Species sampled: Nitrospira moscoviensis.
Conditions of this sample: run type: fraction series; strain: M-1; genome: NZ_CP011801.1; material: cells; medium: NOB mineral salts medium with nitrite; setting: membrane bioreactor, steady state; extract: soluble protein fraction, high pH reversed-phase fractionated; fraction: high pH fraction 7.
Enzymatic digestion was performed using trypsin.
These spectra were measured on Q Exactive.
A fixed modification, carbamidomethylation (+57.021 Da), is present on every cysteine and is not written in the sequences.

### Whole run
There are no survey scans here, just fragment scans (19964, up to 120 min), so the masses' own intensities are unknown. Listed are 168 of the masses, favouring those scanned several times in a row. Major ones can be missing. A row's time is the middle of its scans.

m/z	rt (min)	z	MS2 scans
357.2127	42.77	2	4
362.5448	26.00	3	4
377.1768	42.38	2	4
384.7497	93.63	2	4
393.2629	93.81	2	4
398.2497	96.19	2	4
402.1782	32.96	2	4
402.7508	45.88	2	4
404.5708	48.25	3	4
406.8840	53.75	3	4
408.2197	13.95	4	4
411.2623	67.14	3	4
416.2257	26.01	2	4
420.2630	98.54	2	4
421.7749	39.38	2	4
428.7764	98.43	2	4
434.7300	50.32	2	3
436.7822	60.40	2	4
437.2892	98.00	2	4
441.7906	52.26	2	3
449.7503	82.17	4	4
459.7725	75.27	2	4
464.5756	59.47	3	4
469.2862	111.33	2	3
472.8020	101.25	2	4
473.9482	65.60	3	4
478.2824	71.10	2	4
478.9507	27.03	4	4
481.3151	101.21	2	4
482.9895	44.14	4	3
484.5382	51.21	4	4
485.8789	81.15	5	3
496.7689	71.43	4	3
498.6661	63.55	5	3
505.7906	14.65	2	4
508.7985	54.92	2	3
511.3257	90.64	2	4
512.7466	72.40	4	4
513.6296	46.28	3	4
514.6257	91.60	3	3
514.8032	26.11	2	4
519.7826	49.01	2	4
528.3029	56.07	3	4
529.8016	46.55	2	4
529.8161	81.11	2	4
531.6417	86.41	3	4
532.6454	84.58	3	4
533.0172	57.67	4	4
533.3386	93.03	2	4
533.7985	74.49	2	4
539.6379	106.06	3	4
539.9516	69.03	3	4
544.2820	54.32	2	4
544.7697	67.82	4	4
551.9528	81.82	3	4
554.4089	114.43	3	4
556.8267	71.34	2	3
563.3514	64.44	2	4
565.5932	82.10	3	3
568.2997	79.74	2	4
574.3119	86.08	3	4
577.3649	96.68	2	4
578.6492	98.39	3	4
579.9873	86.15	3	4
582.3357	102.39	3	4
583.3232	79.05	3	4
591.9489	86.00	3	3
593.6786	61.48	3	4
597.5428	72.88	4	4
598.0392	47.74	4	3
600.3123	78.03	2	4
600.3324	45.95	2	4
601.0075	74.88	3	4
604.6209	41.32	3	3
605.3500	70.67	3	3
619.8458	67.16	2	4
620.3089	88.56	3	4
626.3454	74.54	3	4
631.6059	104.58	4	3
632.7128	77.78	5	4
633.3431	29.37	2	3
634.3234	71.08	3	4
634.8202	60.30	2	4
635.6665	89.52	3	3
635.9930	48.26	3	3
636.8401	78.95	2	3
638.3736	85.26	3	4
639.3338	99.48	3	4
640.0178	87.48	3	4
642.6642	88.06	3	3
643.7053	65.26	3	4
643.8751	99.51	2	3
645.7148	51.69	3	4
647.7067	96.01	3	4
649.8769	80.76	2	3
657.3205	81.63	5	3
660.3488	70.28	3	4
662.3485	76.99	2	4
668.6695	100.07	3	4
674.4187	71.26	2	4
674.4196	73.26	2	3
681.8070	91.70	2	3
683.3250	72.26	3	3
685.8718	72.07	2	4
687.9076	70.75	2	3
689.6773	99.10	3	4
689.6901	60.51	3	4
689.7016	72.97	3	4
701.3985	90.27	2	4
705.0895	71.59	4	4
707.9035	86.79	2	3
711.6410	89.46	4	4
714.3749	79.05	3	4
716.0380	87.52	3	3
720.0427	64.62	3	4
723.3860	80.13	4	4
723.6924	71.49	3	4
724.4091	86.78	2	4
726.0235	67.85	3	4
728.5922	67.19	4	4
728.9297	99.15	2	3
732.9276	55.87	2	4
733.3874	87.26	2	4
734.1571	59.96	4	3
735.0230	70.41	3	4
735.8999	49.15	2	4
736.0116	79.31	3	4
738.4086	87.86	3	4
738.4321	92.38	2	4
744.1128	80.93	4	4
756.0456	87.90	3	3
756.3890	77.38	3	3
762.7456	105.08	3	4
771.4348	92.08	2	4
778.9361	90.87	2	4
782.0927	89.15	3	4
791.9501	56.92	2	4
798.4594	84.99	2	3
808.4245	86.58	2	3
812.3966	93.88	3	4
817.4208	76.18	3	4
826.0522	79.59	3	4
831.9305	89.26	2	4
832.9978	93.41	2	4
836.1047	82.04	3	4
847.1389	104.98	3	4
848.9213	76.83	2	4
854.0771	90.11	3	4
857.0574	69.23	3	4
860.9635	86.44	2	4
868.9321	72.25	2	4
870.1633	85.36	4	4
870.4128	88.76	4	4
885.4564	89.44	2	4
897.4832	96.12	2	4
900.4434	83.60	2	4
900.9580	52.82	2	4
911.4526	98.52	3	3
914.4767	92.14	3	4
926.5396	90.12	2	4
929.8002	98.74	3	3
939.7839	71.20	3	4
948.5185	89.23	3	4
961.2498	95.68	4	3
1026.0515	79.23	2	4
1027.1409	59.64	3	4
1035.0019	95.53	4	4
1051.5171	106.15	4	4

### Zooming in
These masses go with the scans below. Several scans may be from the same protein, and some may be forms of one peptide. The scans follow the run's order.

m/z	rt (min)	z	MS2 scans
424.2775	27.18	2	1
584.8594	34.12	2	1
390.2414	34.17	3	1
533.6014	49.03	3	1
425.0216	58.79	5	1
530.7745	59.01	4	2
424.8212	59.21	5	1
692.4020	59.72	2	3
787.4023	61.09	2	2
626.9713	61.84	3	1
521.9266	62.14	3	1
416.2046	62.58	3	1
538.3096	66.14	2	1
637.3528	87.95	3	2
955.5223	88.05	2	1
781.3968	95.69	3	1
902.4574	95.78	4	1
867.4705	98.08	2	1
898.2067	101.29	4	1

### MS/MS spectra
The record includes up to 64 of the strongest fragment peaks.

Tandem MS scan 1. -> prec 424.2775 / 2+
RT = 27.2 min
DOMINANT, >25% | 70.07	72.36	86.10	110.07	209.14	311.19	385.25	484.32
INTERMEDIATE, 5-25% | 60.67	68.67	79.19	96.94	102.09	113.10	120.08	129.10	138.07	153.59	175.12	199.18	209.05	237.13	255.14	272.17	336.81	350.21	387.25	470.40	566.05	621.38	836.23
Fragment assignments: 175.12 [y1+], 272.17 [y2+], 385.25 [y3+], 484.32 [y4+], 621.38 [y5+], 311.19 [y5++], 255.14 [y2-NH3+], 199.18 [a2+], 209.14 [internal HV-CO], 237.13 [internal HV], 350.21 [internal LHV], 70.07 [immonium P], 86.10 [immonium L/I], 110.07 [immonium H]
Interpretation: ILHVLPR - confident, 99%
Protein: Cell division protein FtsA (ftsA, A0A0K2G7Y0)

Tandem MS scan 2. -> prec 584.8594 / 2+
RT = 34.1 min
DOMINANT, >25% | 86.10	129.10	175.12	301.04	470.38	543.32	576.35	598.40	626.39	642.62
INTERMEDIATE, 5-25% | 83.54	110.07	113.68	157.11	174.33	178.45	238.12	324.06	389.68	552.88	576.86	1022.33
Fragment assignments: 175.12 [y1+], 543.32 [y5+], 626.39 [b6+], 157.11 [y1-H2O+], 598.40 [a6+], 576.35 [parent-NH3++], 86.10 [immonium L/I]
Interpretation: RGTVVIPASLR - possible, 60%; another sequence or form - possible, 40%
Protein: SpoVT-AbrB domain-containing protein (NITMOv2_3142, A0A0K2GF10), if the peptide is right

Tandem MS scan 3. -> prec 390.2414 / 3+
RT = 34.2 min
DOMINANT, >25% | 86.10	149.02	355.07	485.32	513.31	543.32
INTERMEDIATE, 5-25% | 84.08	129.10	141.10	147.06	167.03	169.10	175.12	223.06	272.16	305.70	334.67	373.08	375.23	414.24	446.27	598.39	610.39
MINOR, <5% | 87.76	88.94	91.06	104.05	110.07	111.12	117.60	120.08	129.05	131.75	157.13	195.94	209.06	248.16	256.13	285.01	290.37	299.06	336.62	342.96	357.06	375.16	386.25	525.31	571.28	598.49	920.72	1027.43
Fragment assignments: 175.12 [y1+], 375.23 [y3+], 446.27 [y4+], 543.32 [y5+], 272.16 [y5++], 414.24 [b4+], 513.31 [b5+], 525.31 [y5-H2O+], 386.25 [a4+], 485.32 [a5+], 256.13 [internal PAS], 86.10 [immonium L/I]
Interpretation: RGTVVIPASLR - confident, 99%
Protein: SpoVT-AbrB domain-containing protein (NITMOv2_3142, A0A0K2GF10)

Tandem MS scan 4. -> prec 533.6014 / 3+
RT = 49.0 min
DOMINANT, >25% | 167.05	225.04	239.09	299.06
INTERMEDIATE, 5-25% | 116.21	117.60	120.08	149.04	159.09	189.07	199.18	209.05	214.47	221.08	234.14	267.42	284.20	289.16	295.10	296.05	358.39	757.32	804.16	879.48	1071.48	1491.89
Fragment assignments: 289.16 [y2+], 757.32 [y6+], 1071.48 [y10+], 284.20 [b3+], 199.18 [a2+]
Interpretation: LLGMLGASVSHEDNR - probable, 90%
Protein: UDP-N-acetylglucosamine 1-carboxyvinyltransferase (murA, A0A0K2G8H1)

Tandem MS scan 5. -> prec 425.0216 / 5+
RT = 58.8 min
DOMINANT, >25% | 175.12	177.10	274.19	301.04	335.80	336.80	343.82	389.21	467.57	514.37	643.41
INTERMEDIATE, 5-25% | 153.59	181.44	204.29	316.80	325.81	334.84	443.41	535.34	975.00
Fragment assignments: 175.12 [y1+], 274.19 [y2+], 389.21 [y3+], 535.34 [b5+], 467.57 [b12+++]
Interpretation: LKGHVVACPWHDLAFDVR as its M+1 isotope - probable, 85%; another sequence or form - unlikely, 15%
Protein: Putative 2Fe-2S ferredoxin (NITMOv2_4488, A0A0K2GJR2)

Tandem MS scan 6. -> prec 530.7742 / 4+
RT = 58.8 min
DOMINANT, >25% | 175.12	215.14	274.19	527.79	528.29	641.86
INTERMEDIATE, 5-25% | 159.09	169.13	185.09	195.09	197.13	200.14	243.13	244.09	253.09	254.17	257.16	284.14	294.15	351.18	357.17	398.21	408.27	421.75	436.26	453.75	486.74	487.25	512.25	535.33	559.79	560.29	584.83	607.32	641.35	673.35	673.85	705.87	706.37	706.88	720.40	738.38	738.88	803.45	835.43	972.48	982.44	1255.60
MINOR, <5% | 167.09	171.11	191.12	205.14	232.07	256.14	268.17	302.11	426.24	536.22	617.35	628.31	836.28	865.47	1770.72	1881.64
Fragment assignments: 175.12 [y1+], 274.19 [y2+], 607.32 [y5+], 720.40 [y6+], 835.43 [y7+], 972.48 [y8+], 486.74 [y8++], 1255.60 [y10+], 628.31 [y10++], 436.26 [b4+], 535.33 [b5+], 268.17 [b5++], 865.47 [b8+], 257.16 [y2-NH3+], 408.27 [a4+], 294.15 [internal GHV], 536.22 [internal PWHD], 159.09 [immonium W], 487.25 [y8++ M+1]
Interpretation: LKGHVVACPWHDLAFDVR - confident, 99%
Protein: Putative 2Fe-2S ferredoxin (NITMOv2_4488, A0A0K2GJR2)

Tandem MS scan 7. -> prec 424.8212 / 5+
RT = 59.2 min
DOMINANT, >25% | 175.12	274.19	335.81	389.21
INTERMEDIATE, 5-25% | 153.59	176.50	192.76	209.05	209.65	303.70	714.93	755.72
Fragment assignments: 175.12 [y1+], 274.19 [y2+], 389.21 [y3+]
Interpretation: LKGHVVACPWHDLAFDVR - possible, 60%; another sequence or form - possible, 40%
Protein: Putative 2Fe-2S ferredoxin (NITMOv2_4488, A0A0K2GJR2), if the peptide is right

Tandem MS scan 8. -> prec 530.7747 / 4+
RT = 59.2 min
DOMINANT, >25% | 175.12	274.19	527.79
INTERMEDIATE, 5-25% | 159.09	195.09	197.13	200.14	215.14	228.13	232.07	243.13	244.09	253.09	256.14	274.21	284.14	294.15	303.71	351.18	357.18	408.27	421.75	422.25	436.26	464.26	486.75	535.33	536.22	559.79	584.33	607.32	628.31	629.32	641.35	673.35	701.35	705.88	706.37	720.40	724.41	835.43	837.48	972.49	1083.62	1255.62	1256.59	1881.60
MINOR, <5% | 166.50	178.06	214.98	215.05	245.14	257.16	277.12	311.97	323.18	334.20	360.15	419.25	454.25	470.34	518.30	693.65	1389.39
The same precursor as scan 6 and at about the same time. Shared peaks include scan 6's y2+, y5+, y6+, y7+, y8+, y8++, y10+ and y10++.
Fragment assignments: 175.12 [y1+], 274.19 [y2+], 607.32 [y5+], 720.40 [y6+], 835.43 [y7+], 972.49 [y8+], 486.75 [y8++], 1255.62 [y10+], 628.31 [y10++], 436.26 [b4+], 535.33 [b5+], 257.16 [y2-NH3+], 408.27 [a4+], 294.15 [internal GHV], 323.18 [internal KGH], 422.25 [internal KGHV], 159.09 [immonium W]
Interpretation: LKGHVVACPWHDLAFDVR - confident, 99%
Protein: Putative 2Fe-2S ferredoxin (NITMOv2_4488, A0A0K2GJR2)

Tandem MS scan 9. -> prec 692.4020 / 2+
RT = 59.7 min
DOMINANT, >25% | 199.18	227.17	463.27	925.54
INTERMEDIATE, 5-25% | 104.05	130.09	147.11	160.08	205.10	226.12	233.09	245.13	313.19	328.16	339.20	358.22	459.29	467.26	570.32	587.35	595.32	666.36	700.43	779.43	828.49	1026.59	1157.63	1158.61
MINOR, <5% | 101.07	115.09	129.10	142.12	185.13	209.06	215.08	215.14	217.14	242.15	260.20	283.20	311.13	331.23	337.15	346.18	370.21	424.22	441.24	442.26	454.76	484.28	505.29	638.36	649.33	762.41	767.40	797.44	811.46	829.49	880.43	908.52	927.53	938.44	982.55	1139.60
Fragment assignments: 147.11 [y1+], 260.20 [y2+], 331.23 [y3+], 459.29 [y4+], 587.35 [y5+], 700.43 [y6+], 828.49 [y7+], 925.54 [y8+], 463.27 [y8++], 1026.59 [y9+], 1157.63 [y10+], 227.17 [b2+], 358.22 [b3+], 129.10 [y1-H2O+], 130.09 [y1-NH3+], 442.26 [y4-NH3+], 570.32 [y5-NH3+], 811.46 [y7-NH3+], 908.52 [y8-NH3+], 454.76 [y8-NH3++], 666.36 [b6-H2O+], 199.18 [a2+], 185.13 [internal AI], 205.10 [internal MT-CO], 215.08 [internal MT-H2O], 217.14 [internal IM-CO], 226.12 [internal PQ], 233.09 [internal MT], 242.15 [internal QL], 245.13 [internal IM], 339.20 [internal PQL], 346.18 [internal IMT], 370.21 [internal QLQ], 441.24 [internal LQQA], 467.26 [internal PQLQ], 595.32 [internal PQLQQ], 101.07 [immonium Q], 104.05 [immonium M]
Interpretation: LIMTPQLQQAIK - confident, 99%
Protein: RNA polymerase, sigma-54 (Sigma N) factor (rpoN, A0A0K2G9L8)

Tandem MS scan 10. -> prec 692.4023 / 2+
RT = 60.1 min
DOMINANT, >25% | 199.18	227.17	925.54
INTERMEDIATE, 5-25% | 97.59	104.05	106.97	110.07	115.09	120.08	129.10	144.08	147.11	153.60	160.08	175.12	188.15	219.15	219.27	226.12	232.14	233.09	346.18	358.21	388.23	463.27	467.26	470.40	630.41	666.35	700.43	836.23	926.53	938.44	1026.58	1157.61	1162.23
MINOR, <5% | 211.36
The same precursor as scan 9 and at about the same time. The peaks in common include scan 9's b2+, b3+, y1+, y6+, y8+ and y8++.
Fragment assignments: 147.11 [y1+], 700.43 [y6+], 925.54 [y8+], 463.27 [y8++], 227.17 [b2+], 358.21 [b3+], 129.10 [y1-H2O+], 199.18 [a2+], 226.12 [internal PQ], 233.09 [internal MT], 346.18 [internal IMT], 467.26 [internal PQLQ], 666.35 [internal PQLQQA], 104.05 [immonium M]
Interpretation: LIMTPQLQQAIK - probable, 90%
Protein: RNA polymerase, sigma-54 (Sigma N) factor (rpoN, A0A0K2G9L8)

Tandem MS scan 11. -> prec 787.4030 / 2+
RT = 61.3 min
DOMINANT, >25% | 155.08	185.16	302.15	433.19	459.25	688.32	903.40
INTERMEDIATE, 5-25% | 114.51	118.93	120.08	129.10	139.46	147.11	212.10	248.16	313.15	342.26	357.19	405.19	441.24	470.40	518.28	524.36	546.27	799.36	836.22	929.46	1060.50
Fragment assignments: 147.11 [y1+], 248.16 [y2+], 459.25 [y4+], 688.32 [y7+], 929.46 [y9+], 1060.50 [y10+], 129.10 [y1-H2O+], 441.24 [y4-H2O+], 799.36 [y8-NH3+], 185.16 [a2+], 155.08 [internal PG], 212.10 [internal PN], 302.15 [internal PGF], 313.15 [internal PNT], 433.19 [internal PGFM], 546.27 [internal PGFMI], 120.08 [immonium F]
Interpretation: VIPGFMIQGGDPNTK - probable, 90%
Protein: Peptidyl-prolyl cis-trans isomerase (ppiA, A0A0K2G8B9)

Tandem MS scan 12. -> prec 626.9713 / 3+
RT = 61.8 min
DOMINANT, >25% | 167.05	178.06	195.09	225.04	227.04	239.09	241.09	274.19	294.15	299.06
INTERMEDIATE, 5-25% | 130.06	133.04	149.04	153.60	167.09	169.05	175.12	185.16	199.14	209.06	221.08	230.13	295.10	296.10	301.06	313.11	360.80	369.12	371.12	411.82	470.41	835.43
Relative to scan 6, the neutral mass is about 241.18 Da lighter. The peaks in common include that scan's y1+, y2+ and y7+. Moved by the same mass: that scan's b4+ to 195.09 (b2+ here), b5+ to 294.15 (b3+ here).
Fragment assignments: 175.12 [y1+], 274.19 [y2+], 835.43 [y7+], 195.09 [b2+], 294.15 [b3+], 167.09 [a2+], 133.04 [immonium C(cam)]
Interpretation: GHVVACPWHDLAFDVR - probable, 90%
Protein: Putative 2Fe-2S ferredoxin (NITMOv2_4488, A0A0K2GJR2)

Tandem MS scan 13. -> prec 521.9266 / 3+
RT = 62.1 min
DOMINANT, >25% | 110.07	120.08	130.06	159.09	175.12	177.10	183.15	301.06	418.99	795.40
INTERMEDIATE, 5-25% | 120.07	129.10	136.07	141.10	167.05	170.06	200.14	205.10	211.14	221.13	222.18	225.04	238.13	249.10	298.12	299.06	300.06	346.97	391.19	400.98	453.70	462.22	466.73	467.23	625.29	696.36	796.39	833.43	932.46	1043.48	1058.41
Fragment assignments: 175.12 [y1+], 391.19 [y3+], 625.29 [y5+], 795.40 [y7+], 932.46 [y8+], 466.73 [y8++], 205.10 [b2+], 1043.48 [y9-NH3+], 177.10 [a2+], 110.07 [immonium H], 120.08 [immonium F], 136.07 [immonium Y], 159.09 [immonium W], 467.23 [y8++ M+1]
Interpretation: GFLWQHGLYATDR - confident, 99%
Protein: GspL periplasmic domain-containing protein (NITMOv2_2113, A0A0K2GC50)

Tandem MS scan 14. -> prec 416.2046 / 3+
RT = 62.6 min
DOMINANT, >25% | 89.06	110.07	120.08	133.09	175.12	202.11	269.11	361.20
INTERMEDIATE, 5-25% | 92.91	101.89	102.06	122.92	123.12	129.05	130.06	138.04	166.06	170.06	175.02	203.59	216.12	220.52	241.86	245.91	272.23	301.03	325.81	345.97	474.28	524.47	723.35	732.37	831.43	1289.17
Fragment assignments: 175.12 [y1+], 361.20 [y2+], 474.28 [y3+], 732.37 [y5+], 831.43 [y6+], 269.11 [internal MH], 102.06 [immonium E], 110.07 [immonium H], 120.08 [immonium F]
Interpretation: FMHVEELWR - confident, 99%
Protein: UDP-N-acetylglucosamine 1-carboxyvinyltransferase (murA, A0A0K2G8H1)

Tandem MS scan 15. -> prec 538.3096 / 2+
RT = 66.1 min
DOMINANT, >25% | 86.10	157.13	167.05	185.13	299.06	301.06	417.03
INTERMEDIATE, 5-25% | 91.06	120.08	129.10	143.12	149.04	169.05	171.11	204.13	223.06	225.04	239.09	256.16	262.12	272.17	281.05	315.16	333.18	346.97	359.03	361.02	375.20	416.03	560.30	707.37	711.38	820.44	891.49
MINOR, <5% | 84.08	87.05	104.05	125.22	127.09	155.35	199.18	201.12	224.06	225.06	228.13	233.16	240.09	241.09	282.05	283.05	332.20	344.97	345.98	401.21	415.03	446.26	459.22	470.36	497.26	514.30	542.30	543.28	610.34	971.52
Fragment assignments: 204.13 [y2+], 333.18 [y3+], 446.26 [y4+], 560.30 [y5+], 707.37 [y6+], 891.49 [y8+], 185.13 [b2+], 256.16 [b3+], 129.10 [y1-H2O+], 315.16 [y3-H2O+], 542.30 [y5-H2O+], 543.28 [y5-NH3+], 157.13 [a2+], 228.13 [internal NL], 262.12 [internal FN], 332.20 [internal ALF], 375.20 [internal LFN], 84.08 [immonium K-NH3], 86.10 [immonium L/I], 87.05 [immonium N], 120.08 [immonium F]
Interpretation: AIALFNLEGK - confident, 99%
Protein: Putative 2Fe-2S ferredoxin (NITMOv2_4488, A0A0K2GJR2)

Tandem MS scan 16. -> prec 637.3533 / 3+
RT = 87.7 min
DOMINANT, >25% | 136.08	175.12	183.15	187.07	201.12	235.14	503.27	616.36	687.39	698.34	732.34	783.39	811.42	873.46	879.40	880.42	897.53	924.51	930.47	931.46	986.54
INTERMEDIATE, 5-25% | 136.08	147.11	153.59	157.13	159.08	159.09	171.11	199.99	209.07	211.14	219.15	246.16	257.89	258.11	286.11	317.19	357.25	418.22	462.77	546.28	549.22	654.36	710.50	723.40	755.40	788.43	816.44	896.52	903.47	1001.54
Fragment assignments: 175.12 [y1+], 246.16 [y2+], 317.19 [y3+], 503.27 [y4+], 616.36 [y5+], 687.39 [y6+], 816.44 [y7+], 873.46 [y8+], 986.54 [y9+], 201.12 [b2+], 698.34 [b6+], 811.42 [b7+], 924.51 [b8+], 462.77 [b8++], 788.43 [b14-H2O++], 896.52 [a8+], 159.08 [internal GE-CO], 171.11 [internal IG], 187.07 [internal GE], 258.11 [internal GEA], 159.09 [immonium W]
Interpretation: VTRPEDLIIGEAIWAAR - confident, 99%
Protein: 2-C-methyl-D-erythritol 4-phosphate cytidylyltransferase (ispD, A0A0K2GGX3)
Probably mixed in: ERSPIAEFVFGEQWGR (3+, m/z 636.65): 418.22 [y3+], 546.28 [y4+], 654.36 [b6+], 732.34 [y6+], 783.39 [b7+], 930.47 [b8+]

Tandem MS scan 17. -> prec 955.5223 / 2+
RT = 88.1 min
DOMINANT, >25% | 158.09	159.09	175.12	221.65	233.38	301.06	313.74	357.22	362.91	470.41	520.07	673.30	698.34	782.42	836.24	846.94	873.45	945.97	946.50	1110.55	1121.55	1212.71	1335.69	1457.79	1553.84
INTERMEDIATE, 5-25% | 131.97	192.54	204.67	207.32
The same neutral mass as scan 16, at another charge and at about the same time. Recurring here: that scan's b6+, y1+ and y8+.
Fragment assignments: 175.12 [y1+], 873.45 [y8+], 1212.71 [y11+], 1553.84 [y14+], 357.22 [b3+], 698.34 [b6+], 158.09 [y1-NH3+], 846.94 [y15-NH3++], 159.09 [immonium W]
Interpretation: VTRPEDLIIGEAIWAAR - probable, 90%
Protein: 2-C-methyl-D-erythritol 4-phosphate cytidylyltransferase (ispD, A0A0K2GGX3)

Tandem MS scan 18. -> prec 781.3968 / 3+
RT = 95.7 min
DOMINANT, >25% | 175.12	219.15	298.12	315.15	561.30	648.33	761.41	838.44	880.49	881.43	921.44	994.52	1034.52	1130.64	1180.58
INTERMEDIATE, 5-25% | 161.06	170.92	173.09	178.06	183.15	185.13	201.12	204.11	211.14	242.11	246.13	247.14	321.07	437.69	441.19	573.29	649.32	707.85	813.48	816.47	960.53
Fragment assignments: 175.12 [y1+], 561.30 [y5+], 648.33 [y6+], 761.41 [y7+], 921.44 [y8+], 1034.52 [y9+], 173.09 [b2+], 881.43 [b8+], 994.52 [b9+], 1180.58 [b10+], 573.29 [y10-NH3++], 242.11 [b3-H2O+], 201.12 [internal SL], 315.15 [internal WQ]
Interpretation: ATSLEEHLLWQLCLSGLSER - confident, 99%
Protein: RNA polymerase, sigma-54 (Sigma N) factor (rpoN, A0A0K2G9L8)

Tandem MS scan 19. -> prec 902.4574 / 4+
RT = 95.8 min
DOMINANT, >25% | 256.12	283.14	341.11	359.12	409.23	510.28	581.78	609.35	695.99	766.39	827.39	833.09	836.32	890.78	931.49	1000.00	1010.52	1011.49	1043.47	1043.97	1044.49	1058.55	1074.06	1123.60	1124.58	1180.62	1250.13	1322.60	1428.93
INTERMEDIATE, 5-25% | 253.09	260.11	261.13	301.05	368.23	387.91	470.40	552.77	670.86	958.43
Fragment assignments: 409.23 [y3+], 510.28 [y4+], 609.35 [y5+], 1043.47 [y17++], 695.99 [y17+++], 1010.52 [b10+], 1123.60 [b11+], 1043.97 [y17++ M+1]
Interpretation: VLQASPAVDEIILAVPQSEM[Oxidation]DYCLSHLVTPHR as its M+2 isotope - possible, 55%; another sequence or form - possible, 45%
Protein: 2-C-methyl-D-erythritol 4-phosphate cytidylyltransferase (ispD, A0A0K2GGX3), if the peptide is right

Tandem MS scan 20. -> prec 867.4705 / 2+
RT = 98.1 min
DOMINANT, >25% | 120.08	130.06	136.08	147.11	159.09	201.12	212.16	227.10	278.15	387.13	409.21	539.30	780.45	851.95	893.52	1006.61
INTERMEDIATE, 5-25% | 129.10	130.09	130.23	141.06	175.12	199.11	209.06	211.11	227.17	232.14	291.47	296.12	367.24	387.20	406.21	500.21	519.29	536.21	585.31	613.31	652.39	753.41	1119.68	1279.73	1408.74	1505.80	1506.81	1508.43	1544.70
Fragment assignments: 175.12 [y1+], 232.14 [y2+], 539.30 [y5+], 652.39 [y6+], 780.45 [y7+], 893.52 [y8+], 1006.61 [y9+], 1119.68 [y10+], 1279.73 [y11+], 1505.80 [y13+], 753.41 [y13++], 211.11 [b2-H2O+], 201.12 [a2+], 387.13 [internal PEC], 387.20 [internal CLL], 500.21 [internal LPEC], 1506.81 [y13+ M+1]
Interpretation: DLPECLLLQLGHLGR - confident, 99%
Protein: RNA polymerase, sigma-54 (Sigma N) factor (rpoN, A0A0K2G9L8)

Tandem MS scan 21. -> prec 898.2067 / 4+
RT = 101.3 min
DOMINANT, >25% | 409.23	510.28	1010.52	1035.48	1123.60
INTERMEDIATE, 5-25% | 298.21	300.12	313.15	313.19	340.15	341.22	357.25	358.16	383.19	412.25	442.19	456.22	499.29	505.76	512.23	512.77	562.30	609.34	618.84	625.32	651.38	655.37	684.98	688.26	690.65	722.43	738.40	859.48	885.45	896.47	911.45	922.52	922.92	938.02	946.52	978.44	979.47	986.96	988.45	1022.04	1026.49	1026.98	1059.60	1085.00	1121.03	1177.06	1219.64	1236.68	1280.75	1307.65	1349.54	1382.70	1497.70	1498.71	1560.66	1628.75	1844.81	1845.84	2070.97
Fragment assignments: 409.23 [y3+], 510.28 [y4+], 609.34 [y5+], 722.43 [y6+], 859.48 [y7+], 946.52 [y8+], 1059.60 [y9+], 1219.64 [y10+], 1382.70 [y11+], 1497.70 [y12+], 1628.75 [y13+], 1844.81 [y15+], 922.92 [y15++], 986.96 [y16++], 1035.48 [y17++], 690.65 [y17+++], 1085.00 [y18++], 1177.06 [y20++], 341.22 [b3+], 412.25 [b4+], 499.29 [b5+], 1010.52 [b10+], 1123.60 [b11+], 1236.68 [b12+], 978.44 [y16-NH3++], 1026.98 [y17-NH3++], 298.21 [internal ILA], 313.15 [internal PQS], 313.19 [internal LQA], 340.15 [internal DEI-H2O], 358.16 [internal DEI], 383.19 [internal PAVD], 442.19 [internal PQSE], 512.23 [internal PAVDE], 625.32 [internal PAVDEI], 688.26 [internal PQSEMD], 1498.71 [y12+ M+1]
Interpretation: VLQASPAVDEIILAVPQSEMDYCLSHLVTPHR as its M+1 isotope - confident, 99%
Protein: 2-C-methyl-D-erythritol 4-phosphate cytidylyltransferase (ispD, A0A0K2GGX3)

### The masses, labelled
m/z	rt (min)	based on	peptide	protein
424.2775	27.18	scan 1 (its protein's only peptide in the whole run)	ILHVLPR	ftsA (rests on one peptide)
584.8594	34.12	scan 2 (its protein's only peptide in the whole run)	RGTVVIPASLR (uncertain)	SpoVT-AbrB domain-containing protein (A0A0K2GF10), if the peptide is right (rests on one peptide)
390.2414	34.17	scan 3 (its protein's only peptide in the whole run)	RGTVVIPASLR	SpoVT-AbrB domain-containing protein (A0A0K2GF10) (rests on one peptide)
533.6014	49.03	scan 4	LLGMLGASVSHEDNR	murA
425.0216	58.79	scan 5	LKGHVVACPWHDLAFDVR as its M+1 isotope	Putative 2Fe-2S ferredoxin (A0A0K2GJR2)
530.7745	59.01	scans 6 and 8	LKGHVVACPWHDLAFDVR	Putative 2Fe-2S ferredoxin (A0A0K2GJR2)
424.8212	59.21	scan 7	LKGHVVACPWHDLAFDVR (uncertain)	Putative 2Fe-2S ferredoxin (A0A0K2GJR2), if the peptide is right
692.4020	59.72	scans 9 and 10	LIMTPQLQQAIK	rpoN
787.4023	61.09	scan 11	VIPGFMIQGGDPNTK	ppiA
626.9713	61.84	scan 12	GHVVACPWHDLAFDVR	Putative 2Fe-2S ferredoxin (A0A0K2GJR2)
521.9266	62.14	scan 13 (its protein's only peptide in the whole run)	GFLWQHGLYATDR	GspL periplasmic domain-containing protein (A0A0K2GC50) (rests on one peptide)
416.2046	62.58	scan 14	FMHVEELWR	murA
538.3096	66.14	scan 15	AIALFNLEGK	Putative 2Fe-2S ferredoxin (A0A0K2GJR2)
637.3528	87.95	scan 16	VTRPEDLIIGEAIWAAR	ispD
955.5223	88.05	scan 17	VTRPEDLIIGEAIWAAR	ispD
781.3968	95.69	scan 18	ATSLEEHLLWQLCLSGLSER	rpoN
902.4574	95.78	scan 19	VLQASPAVDEIILAVPQSEM[Oxidation]DYCLSHLVTPHR as its M+2 isotope (uncertain)	ispD, if the peptide is right
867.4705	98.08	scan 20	DLPECLLLQLGHLGR	rpoN
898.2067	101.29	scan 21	VLQASPAVDEIILAVPQSEMDYCLSHLVTPHR as its M+1 isotope	ispD

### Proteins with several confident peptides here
- Scans 4 and 14: 2 peptides of UDP-N-acetylglucosamine 1-carboxyvinyltransferase (murA, A0A0K2G8H1). These scans cover residues 56-70 and 331-339 of its 427 residues.
- Scans 5, 6, 8, 12 and 15: 3 peptides of Putative 2Fe-2S ferredoxin (NITMOv2_4488, A0A0K2GJR2). These scans cover residues 27-36 and 56-73 of its 105 residues. Scan 7 may belong here too.
- Scans 9, 10, 18 and 20: 3 peptides of RNA polymerase, sigma-54 (Sigma N) factor (rpoN, A0A0K2G9L8). These scans cover residues 13-24, 131-150 and 205-219 of its 502 residues.
- Scans 16, 17 and 21: 2 peptides of 2-C-methyl-D-erythritol 4-phosphate cytidylyltransferase (ispD, A0A0K2GGX3). These scans cover residues 24-55 and 197-213 of its 218 residues. Scan 19 may belong here too.